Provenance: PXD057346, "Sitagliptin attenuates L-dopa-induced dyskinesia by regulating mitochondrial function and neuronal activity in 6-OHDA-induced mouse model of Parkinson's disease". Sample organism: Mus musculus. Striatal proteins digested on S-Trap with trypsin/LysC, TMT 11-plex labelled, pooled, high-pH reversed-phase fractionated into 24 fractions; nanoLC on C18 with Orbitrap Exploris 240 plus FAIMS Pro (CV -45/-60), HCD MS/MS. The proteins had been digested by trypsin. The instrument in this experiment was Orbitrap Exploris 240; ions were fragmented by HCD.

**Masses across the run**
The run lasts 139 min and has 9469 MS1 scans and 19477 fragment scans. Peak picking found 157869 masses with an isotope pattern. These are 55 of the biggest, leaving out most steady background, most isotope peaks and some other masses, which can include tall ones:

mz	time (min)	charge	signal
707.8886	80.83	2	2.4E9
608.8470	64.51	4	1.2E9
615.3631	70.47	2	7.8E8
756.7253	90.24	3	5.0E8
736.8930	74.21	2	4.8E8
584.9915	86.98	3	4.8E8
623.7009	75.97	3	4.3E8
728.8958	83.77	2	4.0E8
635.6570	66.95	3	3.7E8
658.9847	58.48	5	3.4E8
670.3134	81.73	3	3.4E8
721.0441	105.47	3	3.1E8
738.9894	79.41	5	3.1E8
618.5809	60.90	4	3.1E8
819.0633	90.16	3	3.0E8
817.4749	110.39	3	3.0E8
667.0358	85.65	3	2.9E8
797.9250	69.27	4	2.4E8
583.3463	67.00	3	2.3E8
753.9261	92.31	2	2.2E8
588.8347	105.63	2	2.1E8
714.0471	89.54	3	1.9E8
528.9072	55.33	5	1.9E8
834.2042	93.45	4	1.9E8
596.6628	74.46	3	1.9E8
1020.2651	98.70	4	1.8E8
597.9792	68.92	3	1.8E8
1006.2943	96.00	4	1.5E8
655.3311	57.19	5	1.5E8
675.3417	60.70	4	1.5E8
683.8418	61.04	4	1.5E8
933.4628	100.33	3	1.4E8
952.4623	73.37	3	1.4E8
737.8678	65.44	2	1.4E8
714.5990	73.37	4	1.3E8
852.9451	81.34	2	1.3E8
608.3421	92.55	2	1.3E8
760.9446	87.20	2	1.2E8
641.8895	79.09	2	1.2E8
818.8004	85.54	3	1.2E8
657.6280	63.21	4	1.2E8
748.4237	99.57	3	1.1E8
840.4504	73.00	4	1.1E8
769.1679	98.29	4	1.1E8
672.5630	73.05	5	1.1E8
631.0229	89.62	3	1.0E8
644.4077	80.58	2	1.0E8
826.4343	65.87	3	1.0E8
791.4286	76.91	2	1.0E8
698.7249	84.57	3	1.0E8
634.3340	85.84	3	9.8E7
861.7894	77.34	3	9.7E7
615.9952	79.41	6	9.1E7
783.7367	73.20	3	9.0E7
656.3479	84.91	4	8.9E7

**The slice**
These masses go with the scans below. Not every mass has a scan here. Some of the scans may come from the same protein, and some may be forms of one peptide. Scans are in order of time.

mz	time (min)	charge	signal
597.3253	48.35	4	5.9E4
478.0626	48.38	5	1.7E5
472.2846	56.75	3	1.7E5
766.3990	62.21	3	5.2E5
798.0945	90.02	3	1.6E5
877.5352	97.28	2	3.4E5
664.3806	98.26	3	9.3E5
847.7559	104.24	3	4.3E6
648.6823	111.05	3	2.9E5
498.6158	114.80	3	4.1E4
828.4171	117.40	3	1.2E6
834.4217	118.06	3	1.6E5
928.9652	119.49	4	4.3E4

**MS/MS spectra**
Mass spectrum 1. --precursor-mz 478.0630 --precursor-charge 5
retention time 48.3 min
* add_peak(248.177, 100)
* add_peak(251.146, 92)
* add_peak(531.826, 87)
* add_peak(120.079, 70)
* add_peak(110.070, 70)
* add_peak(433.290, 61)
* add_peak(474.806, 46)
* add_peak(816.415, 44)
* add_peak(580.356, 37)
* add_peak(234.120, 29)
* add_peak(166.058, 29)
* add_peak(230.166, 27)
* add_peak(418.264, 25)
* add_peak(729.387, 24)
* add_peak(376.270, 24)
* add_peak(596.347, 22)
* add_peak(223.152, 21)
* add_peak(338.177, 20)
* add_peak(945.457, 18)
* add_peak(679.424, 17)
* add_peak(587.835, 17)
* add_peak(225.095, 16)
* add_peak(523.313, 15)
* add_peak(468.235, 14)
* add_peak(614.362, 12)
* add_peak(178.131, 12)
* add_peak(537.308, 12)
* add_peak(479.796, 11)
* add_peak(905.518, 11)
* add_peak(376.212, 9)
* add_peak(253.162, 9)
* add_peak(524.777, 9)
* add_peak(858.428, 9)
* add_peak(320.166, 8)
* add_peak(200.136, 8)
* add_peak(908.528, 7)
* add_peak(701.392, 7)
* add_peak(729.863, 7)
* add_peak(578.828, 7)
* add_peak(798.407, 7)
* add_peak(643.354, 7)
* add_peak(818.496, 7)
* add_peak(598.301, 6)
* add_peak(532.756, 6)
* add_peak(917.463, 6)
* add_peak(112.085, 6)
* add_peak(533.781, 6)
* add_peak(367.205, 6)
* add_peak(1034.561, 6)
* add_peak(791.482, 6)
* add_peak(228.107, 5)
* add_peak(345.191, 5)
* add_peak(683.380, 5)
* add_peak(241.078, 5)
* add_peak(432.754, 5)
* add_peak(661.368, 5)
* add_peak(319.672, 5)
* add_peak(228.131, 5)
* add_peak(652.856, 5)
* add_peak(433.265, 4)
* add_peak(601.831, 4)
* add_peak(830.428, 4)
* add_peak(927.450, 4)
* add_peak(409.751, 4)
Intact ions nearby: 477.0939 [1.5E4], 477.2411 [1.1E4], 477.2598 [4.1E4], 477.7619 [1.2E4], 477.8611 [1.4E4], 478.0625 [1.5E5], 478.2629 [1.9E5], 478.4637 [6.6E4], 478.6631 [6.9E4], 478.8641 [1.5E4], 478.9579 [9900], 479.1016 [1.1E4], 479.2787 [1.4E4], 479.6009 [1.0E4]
Annotation:
- y1 +K[TMT6plex], 376.270
- y2 +G, 433.290
- y3 +F, 580.356
- y4 +V, 679.424
- y5 2+ +R, 418.264
- y6 2+ +L, 474.806
- y7 2+ +N, 531.826
- y8 2+ +E, 596.347
- b5 2+, 376.212
- b6 2+ +L, 432.754
- b8 2+ +SD, 533.781
- b9 2+ +E, 598.301
- y5-NH3, 818.496
- y5-NH3 2+, 409.751
- y7-NH3 2+, 523.313
- y8-NH3 2+, 587.835
- b5-H2O 2+, 367.205
- b8-H2O 2+, 524.777
- internal NL-CO, 200.136
- internal HS, 225.095
- internal NL, 228.131
- imm. H, 110.070
- imm. R-NH3, 112.085
- imm. F, 120.079
- intact tag, 230.166
Putative IDs:
  [TMT6plex]-LHSPSLSDEENLRVFGK[TMT6plex], 0.99

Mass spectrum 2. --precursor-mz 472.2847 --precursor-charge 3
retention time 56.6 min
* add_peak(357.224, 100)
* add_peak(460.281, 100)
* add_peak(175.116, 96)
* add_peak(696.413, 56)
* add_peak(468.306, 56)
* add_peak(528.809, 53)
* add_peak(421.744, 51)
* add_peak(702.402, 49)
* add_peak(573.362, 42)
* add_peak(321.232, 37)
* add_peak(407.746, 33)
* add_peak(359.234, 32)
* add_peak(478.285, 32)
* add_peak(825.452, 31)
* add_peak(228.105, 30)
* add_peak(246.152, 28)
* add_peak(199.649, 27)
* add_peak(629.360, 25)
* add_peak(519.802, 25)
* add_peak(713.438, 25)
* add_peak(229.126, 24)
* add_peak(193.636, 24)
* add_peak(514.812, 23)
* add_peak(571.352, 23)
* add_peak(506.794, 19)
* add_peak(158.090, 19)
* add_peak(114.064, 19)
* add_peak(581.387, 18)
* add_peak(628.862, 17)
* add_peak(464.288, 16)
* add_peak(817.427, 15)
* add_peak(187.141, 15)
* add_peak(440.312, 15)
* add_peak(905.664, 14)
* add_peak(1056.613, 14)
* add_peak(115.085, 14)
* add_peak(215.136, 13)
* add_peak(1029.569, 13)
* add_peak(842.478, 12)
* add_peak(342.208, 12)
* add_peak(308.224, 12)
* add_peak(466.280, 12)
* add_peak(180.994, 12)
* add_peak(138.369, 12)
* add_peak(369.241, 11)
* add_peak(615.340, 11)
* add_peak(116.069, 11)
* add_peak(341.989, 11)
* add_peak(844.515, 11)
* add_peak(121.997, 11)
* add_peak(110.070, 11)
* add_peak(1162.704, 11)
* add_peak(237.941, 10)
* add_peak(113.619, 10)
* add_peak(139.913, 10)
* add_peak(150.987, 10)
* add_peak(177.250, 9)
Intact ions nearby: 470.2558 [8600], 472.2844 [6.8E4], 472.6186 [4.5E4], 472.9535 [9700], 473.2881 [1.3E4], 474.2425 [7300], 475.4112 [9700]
Annotation:
- y1 +R, 175.116
- y2 +A, 246.152
- y3 +L, 359.234
- y4 +T, 460.281
- y5 +L, 573.362
- y6 +E, 702.402
- y7 +D, 817.427
- y9 +VL, 1029.569
- b1 2+ +[TMT6plex]-R, 193.636
- b4 +VLD, 713.438
- b4 2+, 357.224
- b5 +E, 842.478
- b5 2+, 421.744
- b6 2+ +L, 478.285
- b7 +T, 1056.613
- b7 2+, 528.809
- y1-NH3, 158.090
- y2-NH3, 229.126
- y3-NH3, 342.208
- b2-NH3, 468.306
- b3-NH3, 581.387
- b4-NH3, 696.413
- b5-NH3, 825.452
- b7-H2O 2+, 519.802
- p-H2O 3+, 466.280
- internal LT-CO, 187.141
- internal LT, 215.136
Putative IDs:
  [TMT6plex]-RVLDELTLAR, 0.99

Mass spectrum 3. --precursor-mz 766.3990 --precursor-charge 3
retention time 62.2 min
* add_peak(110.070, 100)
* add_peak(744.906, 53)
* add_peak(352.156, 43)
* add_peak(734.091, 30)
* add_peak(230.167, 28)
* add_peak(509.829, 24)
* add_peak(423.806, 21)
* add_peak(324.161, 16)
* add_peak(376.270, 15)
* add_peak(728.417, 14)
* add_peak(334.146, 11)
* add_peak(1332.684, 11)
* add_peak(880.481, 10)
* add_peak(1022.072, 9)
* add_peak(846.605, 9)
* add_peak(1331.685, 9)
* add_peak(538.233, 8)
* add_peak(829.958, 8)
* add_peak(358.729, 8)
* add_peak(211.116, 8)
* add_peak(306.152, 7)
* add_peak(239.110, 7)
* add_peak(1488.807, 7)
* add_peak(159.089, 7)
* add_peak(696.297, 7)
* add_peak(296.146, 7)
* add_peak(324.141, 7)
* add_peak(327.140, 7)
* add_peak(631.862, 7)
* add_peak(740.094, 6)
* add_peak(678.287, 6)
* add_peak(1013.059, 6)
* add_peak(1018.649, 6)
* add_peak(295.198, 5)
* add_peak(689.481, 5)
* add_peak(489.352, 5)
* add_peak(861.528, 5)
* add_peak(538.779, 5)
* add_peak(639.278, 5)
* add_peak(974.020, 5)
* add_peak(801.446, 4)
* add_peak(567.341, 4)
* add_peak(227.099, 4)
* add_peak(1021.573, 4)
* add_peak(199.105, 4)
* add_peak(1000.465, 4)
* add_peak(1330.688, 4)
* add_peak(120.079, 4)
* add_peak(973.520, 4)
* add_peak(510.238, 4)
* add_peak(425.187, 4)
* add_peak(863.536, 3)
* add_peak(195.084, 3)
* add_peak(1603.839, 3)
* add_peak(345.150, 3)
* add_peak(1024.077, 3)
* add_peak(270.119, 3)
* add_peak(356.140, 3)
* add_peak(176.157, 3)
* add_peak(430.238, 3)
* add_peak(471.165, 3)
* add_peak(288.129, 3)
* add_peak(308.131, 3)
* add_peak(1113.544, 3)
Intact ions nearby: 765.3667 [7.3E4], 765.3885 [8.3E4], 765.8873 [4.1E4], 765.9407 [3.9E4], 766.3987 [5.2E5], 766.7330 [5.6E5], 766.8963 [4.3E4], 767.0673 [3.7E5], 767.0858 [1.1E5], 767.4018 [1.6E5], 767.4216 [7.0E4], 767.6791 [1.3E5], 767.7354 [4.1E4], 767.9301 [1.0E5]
Annotation:
- y1 +K[TMT6plex], 376.270
- y2 +L, 489.352
- y3 +K[TMT6plex], 846.605
- y3 2+, 423.806
- y5 +GD, 1018.649
- y5 2+, 509.829
- y6 2+ +D, 567.341
- y7 2+ +E, 631.862
- y9 +PE, 1488.807
- y9 2+, 744.906
- y10 2+ +L, 801.446
- y11 2+ +G, 829.958
- y12 2+ +T, 880.481
- y13 2+ +W, 973.520
- b3 +[Acetyl]-ATH, 352.156
- b4 +W, 538.233
- b5 +T, 639.278
- b6 +G, 696.297
- b3-H2O, 334.146
- b6-H2O, 678.287
- a3, 324.161
- a4, 510.238
- internal PE-CO, 199.105
- internal TH-CO, 211.116
- internal PE, 227.099
- internal TH, 239.110
- internal WT-H2O, 270.119
- internal WT, 288.129
- internal HW-CO, 296.146
- internal HW, 324.141
- internal WTG-H2O, 327.140
- internal WTG, 345.150
- internal PEE, 356.140
- internal THW, 425.187
- internal PEED, 471.165
- imm. H, 110.070
- imm. W, 159.089
- intact tag, 230.167
- y13 2+ isotope, 974.020
Putative IDs:
  [Acetyl]-ATHWTGLPEEDGDK[TMT6plex]LK[TMT6plex], 0.99

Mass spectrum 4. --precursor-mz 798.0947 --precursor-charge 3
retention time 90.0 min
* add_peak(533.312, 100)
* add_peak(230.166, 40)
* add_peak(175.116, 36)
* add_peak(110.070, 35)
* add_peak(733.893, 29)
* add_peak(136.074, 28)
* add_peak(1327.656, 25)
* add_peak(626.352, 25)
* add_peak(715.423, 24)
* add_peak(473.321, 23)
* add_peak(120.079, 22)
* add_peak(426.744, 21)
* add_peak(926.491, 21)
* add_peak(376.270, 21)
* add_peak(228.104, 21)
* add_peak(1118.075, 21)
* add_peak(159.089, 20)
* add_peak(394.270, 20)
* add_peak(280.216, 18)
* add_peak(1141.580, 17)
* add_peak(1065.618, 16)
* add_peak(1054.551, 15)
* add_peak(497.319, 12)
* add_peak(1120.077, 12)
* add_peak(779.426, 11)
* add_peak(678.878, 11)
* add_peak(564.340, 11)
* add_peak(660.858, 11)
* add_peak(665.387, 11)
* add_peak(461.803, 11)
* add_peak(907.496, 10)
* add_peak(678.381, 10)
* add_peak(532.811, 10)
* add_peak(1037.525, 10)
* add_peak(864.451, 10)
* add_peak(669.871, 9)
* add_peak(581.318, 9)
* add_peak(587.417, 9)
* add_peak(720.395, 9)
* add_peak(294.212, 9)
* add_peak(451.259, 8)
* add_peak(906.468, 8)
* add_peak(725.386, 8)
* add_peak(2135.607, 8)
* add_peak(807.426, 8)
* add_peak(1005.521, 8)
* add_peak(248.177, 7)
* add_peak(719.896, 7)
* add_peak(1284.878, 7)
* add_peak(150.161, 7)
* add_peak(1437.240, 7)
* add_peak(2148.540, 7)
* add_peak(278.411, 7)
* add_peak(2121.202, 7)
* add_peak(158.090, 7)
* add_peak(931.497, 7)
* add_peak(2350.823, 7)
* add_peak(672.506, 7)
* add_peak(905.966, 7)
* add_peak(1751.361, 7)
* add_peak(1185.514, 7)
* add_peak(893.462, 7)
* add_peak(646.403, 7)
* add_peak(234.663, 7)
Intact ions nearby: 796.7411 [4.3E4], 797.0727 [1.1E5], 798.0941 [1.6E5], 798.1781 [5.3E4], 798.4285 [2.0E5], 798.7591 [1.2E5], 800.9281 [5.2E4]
Annotation:
- y1 +R, 175.116
- y3 +YL, 451.259
- y4 +L, 564.340
- y5 +T, 665.387
- y6 +N, 779.426
- y7 +F, 926.491
- y8 +Q, 1054.551
- y9 +S, 1141.580
- y10 +W, 1327.656
- b1 +[TMT6plex]-K[TMT6plex], 587.417
- b1 2+, 294.212
- b3 2+ +LS, 394.270
- b5 +YD, 1065.618
- b5 2+, 533.312
- b6 2+ +W, 626.352
- b7 2+ +S, 669.871
- b8 2+ +Q, 733.893
- b9 2+ +F, 807.426
- b10 2+ +N, 864.451
- y1-NH3, 158.090
- y8-NH3, 1037.525
- b7-H2O 2+, 660.858
- b8-NH3 2+, 725.386
- b11-H2O 2+, 905.966
- a2, 672.506
- imm. F, 120.079
- imm. Y, 136.074
- imm. W, 159.089
- intact tag, 230.166
- b11-H2O 2+ isotope, 906.468
Putative IDs:
  [TMT6plex]-K[TMT6plex]LSYDWSQFNTLYLR, 0.99

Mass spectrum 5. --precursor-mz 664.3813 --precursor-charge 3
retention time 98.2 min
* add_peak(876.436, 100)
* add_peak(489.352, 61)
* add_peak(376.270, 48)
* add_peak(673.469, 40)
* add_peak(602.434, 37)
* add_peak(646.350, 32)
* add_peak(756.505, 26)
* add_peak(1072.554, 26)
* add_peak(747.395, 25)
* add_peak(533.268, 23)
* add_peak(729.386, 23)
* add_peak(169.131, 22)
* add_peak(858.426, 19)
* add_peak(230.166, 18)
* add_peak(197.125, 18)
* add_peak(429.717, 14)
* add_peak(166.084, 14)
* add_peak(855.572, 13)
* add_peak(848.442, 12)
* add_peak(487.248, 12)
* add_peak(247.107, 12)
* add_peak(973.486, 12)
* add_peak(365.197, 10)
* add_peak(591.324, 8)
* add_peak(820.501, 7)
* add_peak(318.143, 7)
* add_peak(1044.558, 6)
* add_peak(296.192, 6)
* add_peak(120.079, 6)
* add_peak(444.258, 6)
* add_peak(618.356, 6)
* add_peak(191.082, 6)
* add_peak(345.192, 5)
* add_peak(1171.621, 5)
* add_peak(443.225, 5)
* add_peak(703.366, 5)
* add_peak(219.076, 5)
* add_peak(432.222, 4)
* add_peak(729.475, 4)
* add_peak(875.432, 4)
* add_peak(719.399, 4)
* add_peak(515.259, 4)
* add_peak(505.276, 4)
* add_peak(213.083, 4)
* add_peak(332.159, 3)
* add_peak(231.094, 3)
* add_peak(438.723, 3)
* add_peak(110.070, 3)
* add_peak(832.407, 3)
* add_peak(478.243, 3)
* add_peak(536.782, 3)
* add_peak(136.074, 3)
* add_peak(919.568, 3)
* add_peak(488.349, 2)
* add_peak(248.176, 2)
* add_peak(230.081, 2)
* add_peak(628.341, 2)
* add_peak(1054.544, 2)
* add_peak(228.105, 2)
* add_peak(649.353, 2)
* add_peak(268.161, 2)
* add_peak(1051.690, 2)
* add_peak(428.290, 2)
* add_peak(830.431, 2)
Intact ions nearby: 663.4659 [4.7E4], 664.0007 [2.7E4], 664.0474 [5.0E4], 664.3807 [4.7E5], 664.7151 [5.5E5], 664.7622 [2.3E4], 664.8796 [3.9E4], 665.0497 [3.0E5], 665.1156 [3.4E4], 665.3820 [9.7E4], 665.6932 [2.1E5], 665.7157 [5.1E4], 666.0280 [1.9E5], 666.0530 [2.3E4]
Annotation:
- y1 +K[TMT6plex], 376.270
- y2 +L, 489.352
- y3 +L, 602.434
- y4 +A, 673.469
- y5 +M[Oxidation], 820.501
- y6 +V, 919.568
- b1 +[TMT6plex]-D, 345.192
- b2 +S, 432.222
- b3 +T, 533.268
- b4 +L, 646.350
- b5 +T, 747.395
- b6 +E, 876.436
- b7 +P, 973.486
- b8 +V, 1072.554
- b9 +V, 1171.621
- y5-CH4SO, 756.505
- y6-CH4SO, 855.572
- y8-CH4SO, 1051.690
- b3-H2O, 515.259
- b4-H2O, 628.341
- b5-H2O, 729.386
- b6-H2O, 858.426
- b8-H2O, 1054.544
- a3, 505.276
- a4, 618.356
- a5, 719.399
- a6, 848.442
- a8, 1044.558
- internal PV-CO, 169.131
- internal M[Oxidation]A-CO, 191.082
- internal PV, 197.125
- internal TE-H2O, 213.083
- internal M[Oxidation]A, 219.076
- internal TE, 231.094
- internal VM[Oxidation], 247.107
- internal PVV, 296.192
- internal VM[Oxidation]A, 318.143
- internal M[Oxidation]AL, 332.159
- internal PVVM[Oxidation], 443.225
- intact tag, 230.166
Putative IDs:
  [TMT6plex]-DSTLTEPVVM[Oxidation]ALLK[TMT6plex], 0.99

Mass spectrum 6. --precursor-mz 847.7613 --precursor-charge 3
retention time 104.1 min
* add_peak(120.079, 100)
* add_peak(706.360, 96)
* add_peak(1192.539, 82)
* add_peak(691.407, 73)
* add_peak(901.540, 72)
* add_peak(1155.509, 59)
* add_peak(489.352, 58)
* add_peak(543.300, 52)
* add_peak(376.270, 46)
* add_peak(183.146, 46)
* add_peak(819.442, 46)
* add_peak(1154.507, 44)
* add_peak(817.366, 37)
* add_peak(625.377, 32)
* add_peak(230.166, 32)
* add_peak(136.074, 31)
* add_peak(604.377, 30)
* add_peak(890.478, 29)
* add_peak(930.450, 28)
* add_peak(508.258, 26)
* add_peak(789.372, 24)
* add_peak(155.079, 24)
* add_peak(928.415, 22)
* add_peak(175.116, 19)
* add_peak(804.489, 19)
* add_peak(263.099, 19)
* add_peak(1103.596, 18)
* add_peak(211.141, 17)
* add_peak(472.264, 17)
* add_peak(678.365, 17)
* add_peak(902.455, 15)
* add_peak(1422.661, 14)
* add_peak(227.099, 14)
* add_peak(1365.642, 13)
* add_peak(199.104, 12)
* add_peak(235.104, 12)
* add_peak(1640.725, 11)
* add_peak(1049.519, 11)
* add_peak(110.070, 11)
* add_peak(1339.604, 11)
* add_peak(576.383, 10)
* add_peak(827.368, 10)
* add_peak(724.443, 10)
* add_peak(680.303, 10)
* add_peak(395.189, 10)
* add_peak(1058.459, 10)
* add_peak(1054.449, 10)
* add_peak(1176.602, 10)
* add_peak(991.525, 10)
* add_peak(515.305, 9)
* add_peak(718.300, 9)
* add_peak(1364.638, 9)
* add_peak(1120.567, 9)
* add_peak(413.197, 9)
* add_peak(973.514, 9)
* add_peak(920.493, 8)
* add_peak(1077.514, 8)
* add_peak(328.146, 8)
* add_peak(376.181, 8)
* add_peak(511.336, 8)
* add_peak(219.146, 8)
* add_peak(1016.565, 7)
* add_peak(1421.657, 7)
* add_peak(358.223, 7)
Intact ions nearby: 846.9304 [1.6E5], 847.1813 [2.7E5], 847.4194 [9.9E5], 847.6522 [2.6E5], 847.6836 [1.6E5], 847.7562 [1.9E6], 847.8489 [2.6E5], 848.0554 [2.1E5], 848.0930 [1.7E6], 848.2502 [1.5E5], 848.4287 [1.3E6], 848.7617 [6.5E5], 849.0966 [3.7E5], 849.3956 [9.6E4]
Annotation:
- y1 +K[TMT6plex], 376.270
- y2 +L, 489.352
- y3 +D, 604.377
- y4 +S, 691.407
- y5 +L, 804.489
- y6 +P, 901.540
- y7 +D, 1016.565
- y8 +S, 1103.596
- b5, 718.300
- b6 +V, 817.366
- b7 +L, 930.450
- b8 +F, 1077.514
- b9 +D, 1192.539
- b10 +F, 1339.604
- b13 +VSD, 1640.725
- y8-H2O 2+, 543.300
- b11-NH3, 1421.657
- a6, 789.372
- a7, 902.455
- a8, 1049.519
- internal PL-CO, 183.146
- internal PL, 211.141
- internal FD-CO, 235.104
- internal FD, 263.099
- internal LFD, 376.181
- internal SDPL, 413.197
- imm. F, 120.079
- intact tag, 230.166
Putative IDs:
  LRQC[Carbamidomethyl]C[Carbamidomethyl]VLFDFVSDPLSDLK[TMT6plex], 0.99

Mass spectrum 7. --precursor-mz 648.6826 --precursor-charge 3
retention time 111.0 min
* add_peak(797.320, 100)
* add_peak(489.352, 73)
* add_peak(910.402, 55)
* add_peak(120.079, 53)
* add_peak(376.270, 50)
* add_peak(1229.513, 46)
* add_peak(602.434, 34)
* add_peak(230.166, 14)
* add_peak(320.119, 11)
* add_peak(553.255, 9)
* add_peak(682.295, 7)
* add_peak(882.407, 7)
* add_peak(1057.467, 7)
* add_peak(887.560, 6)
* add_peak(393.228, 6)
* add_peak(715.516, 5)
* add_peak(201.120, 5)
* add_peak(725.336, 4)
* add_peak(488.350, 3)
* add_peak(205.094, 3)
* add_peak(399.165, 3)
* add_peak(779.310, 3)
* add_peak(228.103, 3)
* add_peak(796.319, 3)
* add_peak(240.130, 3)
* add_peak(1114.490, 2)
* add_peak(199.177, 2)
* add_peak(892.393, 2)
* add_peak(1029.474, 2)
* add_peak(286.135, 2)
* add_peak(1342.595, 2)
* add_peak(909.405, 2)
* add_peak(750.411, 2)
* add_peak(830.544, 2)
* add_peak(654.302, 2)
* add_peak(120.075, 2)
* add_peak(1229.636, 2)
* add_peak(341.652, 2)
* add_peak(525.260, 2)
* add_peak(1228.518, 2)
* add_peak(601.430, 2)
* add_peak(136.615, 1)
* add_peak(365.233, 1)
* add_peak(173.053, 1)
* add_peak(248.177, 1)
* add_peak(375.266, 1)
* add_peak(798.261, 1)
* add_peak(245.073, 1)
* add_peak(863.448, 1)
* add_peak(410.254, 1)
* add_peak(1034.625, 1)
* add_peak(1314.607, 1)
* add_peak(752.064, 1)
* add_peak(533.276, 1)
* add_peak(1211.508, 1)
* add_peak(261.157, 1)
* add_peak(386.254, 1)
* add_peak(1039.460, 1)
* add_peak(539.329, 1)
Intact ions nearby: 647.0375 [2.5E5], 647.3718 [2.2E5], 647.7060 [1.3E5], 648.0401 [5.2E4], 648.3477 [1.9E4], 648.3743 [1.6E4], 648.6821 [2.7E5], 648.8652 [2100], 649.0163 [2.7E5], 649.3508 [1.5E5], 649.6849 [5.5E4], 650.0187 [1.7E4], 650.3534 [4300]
Annotation:
- y1 +K[TMT6plex], 376.270
- y2 +L, 489.352
- y3 +L, 602.434
- y4 +L, 715.516
- y5 +D, 830.544
- y6 +G, 887.560
- y7 +F, 1034.625
- b1 +[TMT6plex]-Y, 393.228
- b2 +C[Carbamidomethyl], 553.255
- b3 +E, 682.295
- b4 +D, 797.320
- b5 +L, 910.402
- b6 +F, 1057.467
- b7 +G, 1114.490
- b8 +D, 1229.513
- b9 +L, 1342.595
- b4-H2O, 779.310
- b5-H2O, 892.393
- b6-H2O, 1039.460
- b8-H2O, 1211.508
- a1, 365.233
- a2, 525.260
- a3, 654.302
- a5, 882.407
- a6, 1029.474
- a9, 1314.607
- internal GD, 173.053
- internal FG, 205.094
- internal ED, 245.073
- internal LF, 261.157
- internal GDL, 286.135
- internal FGD, 320.119
- imm. F, 120.079
- intact tag, 230.166
Putative IDs:
  [TMT6plex]-YC[Carbamidomethyl]EDLFGDLLLK[TMT6plex], 0.99

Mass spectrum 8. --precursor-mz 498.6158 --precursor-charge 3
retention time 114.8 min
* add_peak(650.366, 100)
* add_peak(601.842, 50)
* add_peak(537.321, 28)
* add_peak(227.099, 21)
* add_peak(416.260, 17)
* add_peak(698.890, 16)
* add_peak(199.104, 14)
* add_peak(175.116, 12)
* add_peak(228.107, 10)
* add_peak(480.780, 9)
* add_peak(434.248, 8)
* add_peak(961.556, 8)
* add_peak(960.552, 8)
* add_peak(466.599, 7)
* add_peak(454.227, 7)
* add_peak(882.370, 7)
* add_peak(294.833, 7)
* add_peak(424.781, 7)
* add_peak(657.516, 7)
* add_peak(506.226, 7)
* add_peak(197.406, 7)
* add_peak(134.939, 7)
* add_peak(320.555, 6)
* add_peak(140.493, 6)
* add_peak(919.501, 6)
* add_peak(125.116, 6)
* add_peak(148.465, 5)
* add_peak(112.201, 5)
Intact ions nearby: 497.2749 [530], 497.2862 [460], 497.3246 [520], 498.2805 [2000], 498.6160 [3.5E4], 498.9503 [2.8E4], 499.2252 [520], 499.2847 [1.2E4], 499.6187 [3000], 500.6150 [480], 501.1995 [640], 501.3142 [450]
Annotation: none made
Putative IDs: none found

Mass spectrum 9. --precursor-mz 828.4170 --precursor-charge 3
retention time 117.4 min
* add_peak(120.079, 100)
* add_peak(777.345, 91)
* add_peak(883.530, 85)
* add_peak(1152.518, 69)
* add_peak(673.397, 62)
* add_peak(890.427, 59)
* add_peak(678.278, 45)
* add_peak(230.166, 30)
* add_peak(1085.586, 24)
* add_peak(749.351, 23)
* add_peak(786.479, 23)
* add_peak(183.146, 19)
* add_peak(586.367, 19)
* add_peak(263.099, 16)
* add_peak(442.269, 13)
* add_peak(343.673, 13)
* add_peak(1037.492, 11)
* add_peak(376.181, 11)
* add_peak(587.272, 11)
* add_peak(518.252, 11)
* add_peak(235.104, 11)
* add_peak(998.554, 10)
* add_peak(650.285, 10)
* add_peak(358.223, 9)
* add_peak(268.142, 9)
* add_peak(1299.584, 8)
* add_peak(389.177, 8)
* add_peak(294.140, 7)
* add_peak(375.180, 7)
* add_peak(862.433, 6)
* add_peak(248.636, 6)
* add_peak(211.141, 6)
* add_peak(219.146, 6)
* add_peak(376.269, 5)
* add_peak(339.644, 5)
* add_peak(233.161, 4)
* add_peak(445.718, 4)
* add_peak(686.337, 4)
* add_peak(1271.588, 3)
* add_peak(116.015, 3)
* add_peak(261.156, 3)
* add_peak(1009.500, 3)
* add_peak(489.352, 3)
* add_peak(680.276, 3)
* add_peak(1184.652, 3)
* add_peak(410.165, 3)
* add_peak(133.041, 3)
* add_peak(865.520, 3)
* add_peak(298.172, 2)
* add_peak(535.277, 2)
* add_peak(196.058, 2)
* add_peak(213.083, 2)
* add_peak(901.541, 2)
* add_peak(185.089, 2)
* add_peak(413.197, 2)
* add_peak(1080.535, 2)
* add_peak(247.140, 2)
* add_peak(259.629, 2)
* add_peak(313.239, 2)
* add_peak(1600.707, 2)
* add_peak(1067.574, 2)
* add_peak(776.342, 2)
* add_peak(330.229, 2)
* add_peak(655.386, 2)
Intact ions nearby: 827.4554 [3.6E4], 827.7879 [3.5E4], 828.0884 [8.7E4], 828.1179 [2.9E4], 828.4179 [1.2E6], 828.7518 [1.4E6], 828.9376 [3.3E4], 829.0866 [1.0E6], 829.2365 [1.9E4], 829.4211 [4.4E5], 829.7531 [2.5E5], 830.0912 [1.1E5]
Annotation:
- y1 +K[TMT6plex], 376.269
- y2 +L, 489.352
- y3 +D[Dehydrated], 586.367
- y4 +S, 673.397
- y5 +L, 786.479
- y6 +P, 883.530
- y6 2+, 442.269
- y7 +D, 998.554
- y8 +S, 1085.586
- y9 +V, 1184.652
- b1 +[TMT6plex]-Q, 358.223
- b2 +C[Carbamidomethyl], 518.252
- b3 +C[Carbamidomethyl], 678.278
- b4 +V, 777.345
- b5 +L, 890.427
- b6 +F, 1037.492
- b7 +D, 1152.518
- b8 +F, 1299.584
- b11 +VSD, 1600.707
- y4-H2O, 655.386
- y6-H2O, 865.520
- y8-H2O, 1067.574
- a1, 330.229
- a3, 650.285
- a4, 749.351
- a5, 862.433
- a6, 1009.500
- a8, 1271.588
- internal PL-CO, 183.146
- internal DP-CO, 185.089
- internal PL, 211.141
- internal DP, 213.083
- internal FV-CO, 219.146
- internal LF-CO, 233.161
- internal FD-CO, 235.104
- internal FV, 247.140
- internal LF, 261.156
- internal FD, 263.099
- internal PLS, 298.172
- internal LFD, 376.181
- internal FDF, 410.165
- internal SDPL, 413.197
- imm. F, 120.079
- imm. C(cam), 133.041
- intact tag, 230.166
Putative IDs:
  [TMT6plex]-QC[Carbamidomethyl]C[Carbamidomethyl]VLFDFVSDPLSD[Dehydrated]LK[TMT6plex], 0.85

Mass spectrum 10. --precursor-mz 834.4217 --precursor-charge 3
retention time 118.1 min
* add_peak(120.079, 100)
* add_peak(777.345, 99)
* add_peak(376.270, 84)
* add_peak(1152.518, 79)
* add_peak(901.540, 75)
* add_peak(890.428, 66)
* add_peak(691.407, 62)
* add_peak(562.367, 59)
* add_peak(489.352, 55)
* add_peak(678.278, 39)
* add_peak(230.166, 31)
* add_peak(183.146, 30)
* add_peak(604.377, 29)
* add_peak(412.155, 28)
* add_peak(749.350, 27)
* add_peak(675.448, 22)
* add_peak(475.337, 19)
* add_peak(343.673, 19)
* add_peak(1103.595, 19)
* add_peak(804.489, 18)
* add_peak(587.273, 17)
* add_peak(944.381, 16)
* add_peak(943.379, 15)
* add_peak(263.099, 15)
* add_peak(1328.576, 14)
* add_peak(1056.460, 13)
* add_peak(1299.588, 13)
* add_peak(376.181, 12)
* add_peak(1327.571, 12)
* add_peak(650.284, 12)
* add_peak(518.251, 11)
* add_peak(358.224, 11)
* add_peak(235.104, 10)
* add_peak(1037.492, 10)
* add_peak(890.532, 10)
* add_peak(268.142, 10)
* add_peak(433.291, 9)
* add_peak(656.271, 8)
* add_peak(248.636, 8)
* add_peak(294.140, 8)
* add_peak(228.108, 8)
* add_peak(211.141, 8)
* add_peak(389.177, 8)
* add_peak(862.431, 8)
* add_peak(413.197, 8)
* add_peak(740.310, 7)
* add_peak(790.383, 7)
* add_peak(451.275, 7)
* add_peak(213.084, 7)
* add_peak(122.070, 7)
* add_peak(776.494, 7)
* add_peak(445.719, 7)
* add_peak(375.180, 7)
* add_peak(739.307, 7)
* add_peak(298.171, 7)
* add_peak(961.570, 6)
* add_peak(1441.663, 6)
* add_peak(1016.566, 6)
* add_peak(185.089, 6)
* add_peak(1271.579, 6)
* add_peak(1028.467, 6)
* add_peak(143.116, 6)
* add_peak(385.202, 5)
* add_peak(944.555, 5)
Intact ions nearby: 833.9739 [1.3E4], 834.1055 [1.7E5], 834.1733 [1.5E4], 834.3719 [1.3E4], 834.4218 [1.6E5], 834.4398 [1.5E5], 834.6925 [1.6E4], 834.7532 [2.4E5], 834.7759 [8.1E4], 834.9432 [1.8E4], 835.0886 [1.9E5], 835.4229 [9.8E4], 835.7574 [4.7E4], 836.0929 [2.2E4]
Relative to scan 9, the neutral mass is about 18.01 Da heavier. The peaks in common include that scan's b3, b4, b5, b6, b7, b8, y1 and y2. Shifted by that mass, divided by the ion's charge: that scan's y3 to 604.377, y4 to 691.407, y5 to 804.489, y6 to 901.540, y6 2+ to 451.275.
Annotation:
- y1 +K[TMT6plex], 376.270
- y2 +L, 489.352
- y3 +D, 604.377
- y4 +S, 691.407
- y5 +L, 804.489
- y6 +P, 901.540
- y6 2+, 451.275
- y7 +D, 1016.566
- y8 +S, 1103.595
- b1 +[TMT6plex]-Q, 358.224
- b2 +C[Carbamidomethyl], 518.251
- b3 +C[Carbamidomethyl], 678.278
- b4 +V, 777.345
- b5 +L, 890.428
- b6 +F, 1037.492
- b7 +D, 1152.518
- b8 +F, 1299.588
- a3, 650.284
- a4, 749.350
- a5, 862.431
- internal PL-CO, 183.146
- internal DP-CO, 185.089
- internal PL, 211.141
- internal DP, 213.084
- internal FD-CO, 235.104
- internal FD, 263.099
- internal PLS, 298.171
- internal LFD, 376.181
- internal SDPL, 413.197
- imm. F, 120.079
- intact tag, 230.166
Putative IDs:
  [TMT6plex]-QC[Carbamidomethyl]C[Carbamidomethyl]VLFDFVSDPLSDLK[TMT6plex], 0.99

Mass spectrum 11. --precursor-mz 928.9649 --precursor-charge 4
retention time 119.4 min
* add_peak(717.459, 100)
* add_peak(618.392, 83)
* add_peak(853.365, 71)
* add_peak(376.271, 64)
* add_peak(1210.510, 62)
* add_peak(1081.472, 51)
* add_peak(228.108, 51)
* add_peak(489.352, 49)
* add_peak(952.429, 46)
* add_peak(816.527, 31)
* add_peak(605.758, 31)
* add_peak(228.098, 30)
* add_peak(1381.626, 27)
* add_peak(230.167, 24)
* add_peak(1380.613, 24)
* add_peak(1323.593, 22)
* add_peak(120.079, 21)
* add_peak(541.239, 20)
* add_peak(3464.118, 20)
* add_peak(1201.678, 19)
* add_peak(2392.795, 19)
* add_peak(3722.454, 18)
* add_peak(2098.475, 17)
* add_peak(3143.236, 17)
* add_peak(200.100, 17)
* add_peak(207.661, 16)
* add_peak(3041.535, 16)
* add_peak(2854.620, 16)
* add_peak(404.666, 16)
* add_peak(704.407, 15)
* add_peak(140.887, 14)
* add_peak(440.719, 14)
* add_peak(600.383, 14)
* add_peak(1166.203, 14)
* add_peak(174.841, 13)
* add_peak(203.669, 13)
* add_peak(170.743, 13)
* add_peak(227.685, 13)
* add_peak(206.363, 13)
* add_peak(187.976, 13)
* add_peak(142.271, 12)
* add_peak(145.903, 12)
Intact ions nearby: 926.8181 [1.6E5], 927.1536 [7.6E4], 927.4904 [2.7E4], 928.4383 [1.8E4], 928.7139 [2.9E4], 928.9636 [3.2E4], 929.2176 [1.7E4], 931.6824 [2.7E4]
Annotation:
- y1 +K[TMT6plex], 376.271
- y2 +L, 489.352
- y3 +E, 618.392
- y4 +V, 717.459
- y5 +V, 816.527
- y9, 1201.678
- b5, 853.365
- b6 +V, 952.429
- b7 +E, 1081.472
- b8 +E, 1210.510
- b9 +L, 1323.593
- b10 +G, 1380.613
- y3-H2O, 600.383
- internal AQ, 200.100
- imm. F, 120.079
- intact tag, 230.167
- b10 isotope, 1381.626
Putative IDs:
  [TMT6plex]-SYEEDVEELGLN[Deamidated]FTVVNNDLGEAQVVELK[TMT6plex] with an M+1 precursor, 0.40
  [TMT6plex]-SYEEDVEELGLNFTVVN[Deamidated]NDLGEAQVVELK[TMT6plex] with an M+1 precursor, 0.40

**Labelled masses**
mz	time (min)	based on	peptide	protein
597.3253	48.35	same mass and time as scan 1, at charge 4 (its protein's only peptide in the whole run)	[TMT6plex]-LHSPSLSDEENLRVFGK[TMT6plex]	Pts (rests on one peptide)
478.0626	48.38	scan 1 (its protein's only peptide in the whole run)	[TMT6plex]-LHSPSLSDEENLRVFGK[TMT6plex]	Pts (rests on one peptide)
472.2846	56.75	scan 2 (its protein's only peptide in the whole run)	[TMT6plex]-RVLDELTLAR	KRT14 of Homo sapiens (or a close relative), a contaminant (rests on one peptide)
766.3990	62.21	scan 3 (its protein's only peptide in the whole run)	[Acetyl]-ATHWTGLPEEDGDK[TMT6plex]LK[TMT6plex]	Arhgap21 (rests on one peptide)
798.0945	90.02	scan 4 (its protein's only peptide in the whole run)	[TMT6plex]-K[TMT6plex]LSYDWSQFNTLYLR	Ndufaf1 (rests on one peptide)
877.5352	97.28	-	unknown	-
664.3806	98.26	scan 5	[TMT6plex]-DSTLTEPVVM[Oxidation]ALLK[TMT6plex]	Ppp2r5c
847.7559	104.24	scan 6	LRQC[Carbamidomethyl]C[Carbamidomethyl]VLFDFVSDPLSDLK[TMT6plex]	Ppp2r5c
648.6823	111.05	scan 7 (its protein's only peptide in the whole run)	[TMT6plex]-YC[Carbamidomethyl]EDLFGDLLLK[TMT6plex]	Plcb4 (rests on one peptide)
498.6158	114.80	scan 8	unknown	-
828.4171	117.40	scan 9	[TMT6plex]-QC[Carbamidomethyl]C[Carbamidomethyl]VLFDFVSDPLSD[Dehydrated]LK[TMT6plex]	Ppp2r5c
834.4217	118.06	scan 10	[TMT6plex]-QC[Carbamidomethyl]C[Carbamidomethyl]VLFDFVSDPLSDLK[TMT6plex]	Ppp2r5c
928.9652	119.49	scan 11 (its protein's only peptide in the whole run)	[TMT6plex]-SYEEDVEELGLN[Deamidated]FTVVNNDLGEAQVVELK[TMT6plex] with an M+1 precursor (only a guess)	Ube3c, if the peptide is right (rests on one peptide)

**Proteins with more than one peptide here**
- Scans 5, 6, 9 and 10: 3 peptides of Serine/threonine-protein phosphatase 2A 56 kDa regulatory subunit gamma isoform (Ppp2r5c, Q60996). These scans cover residues 46-64 and 278-291 of its 524 residues.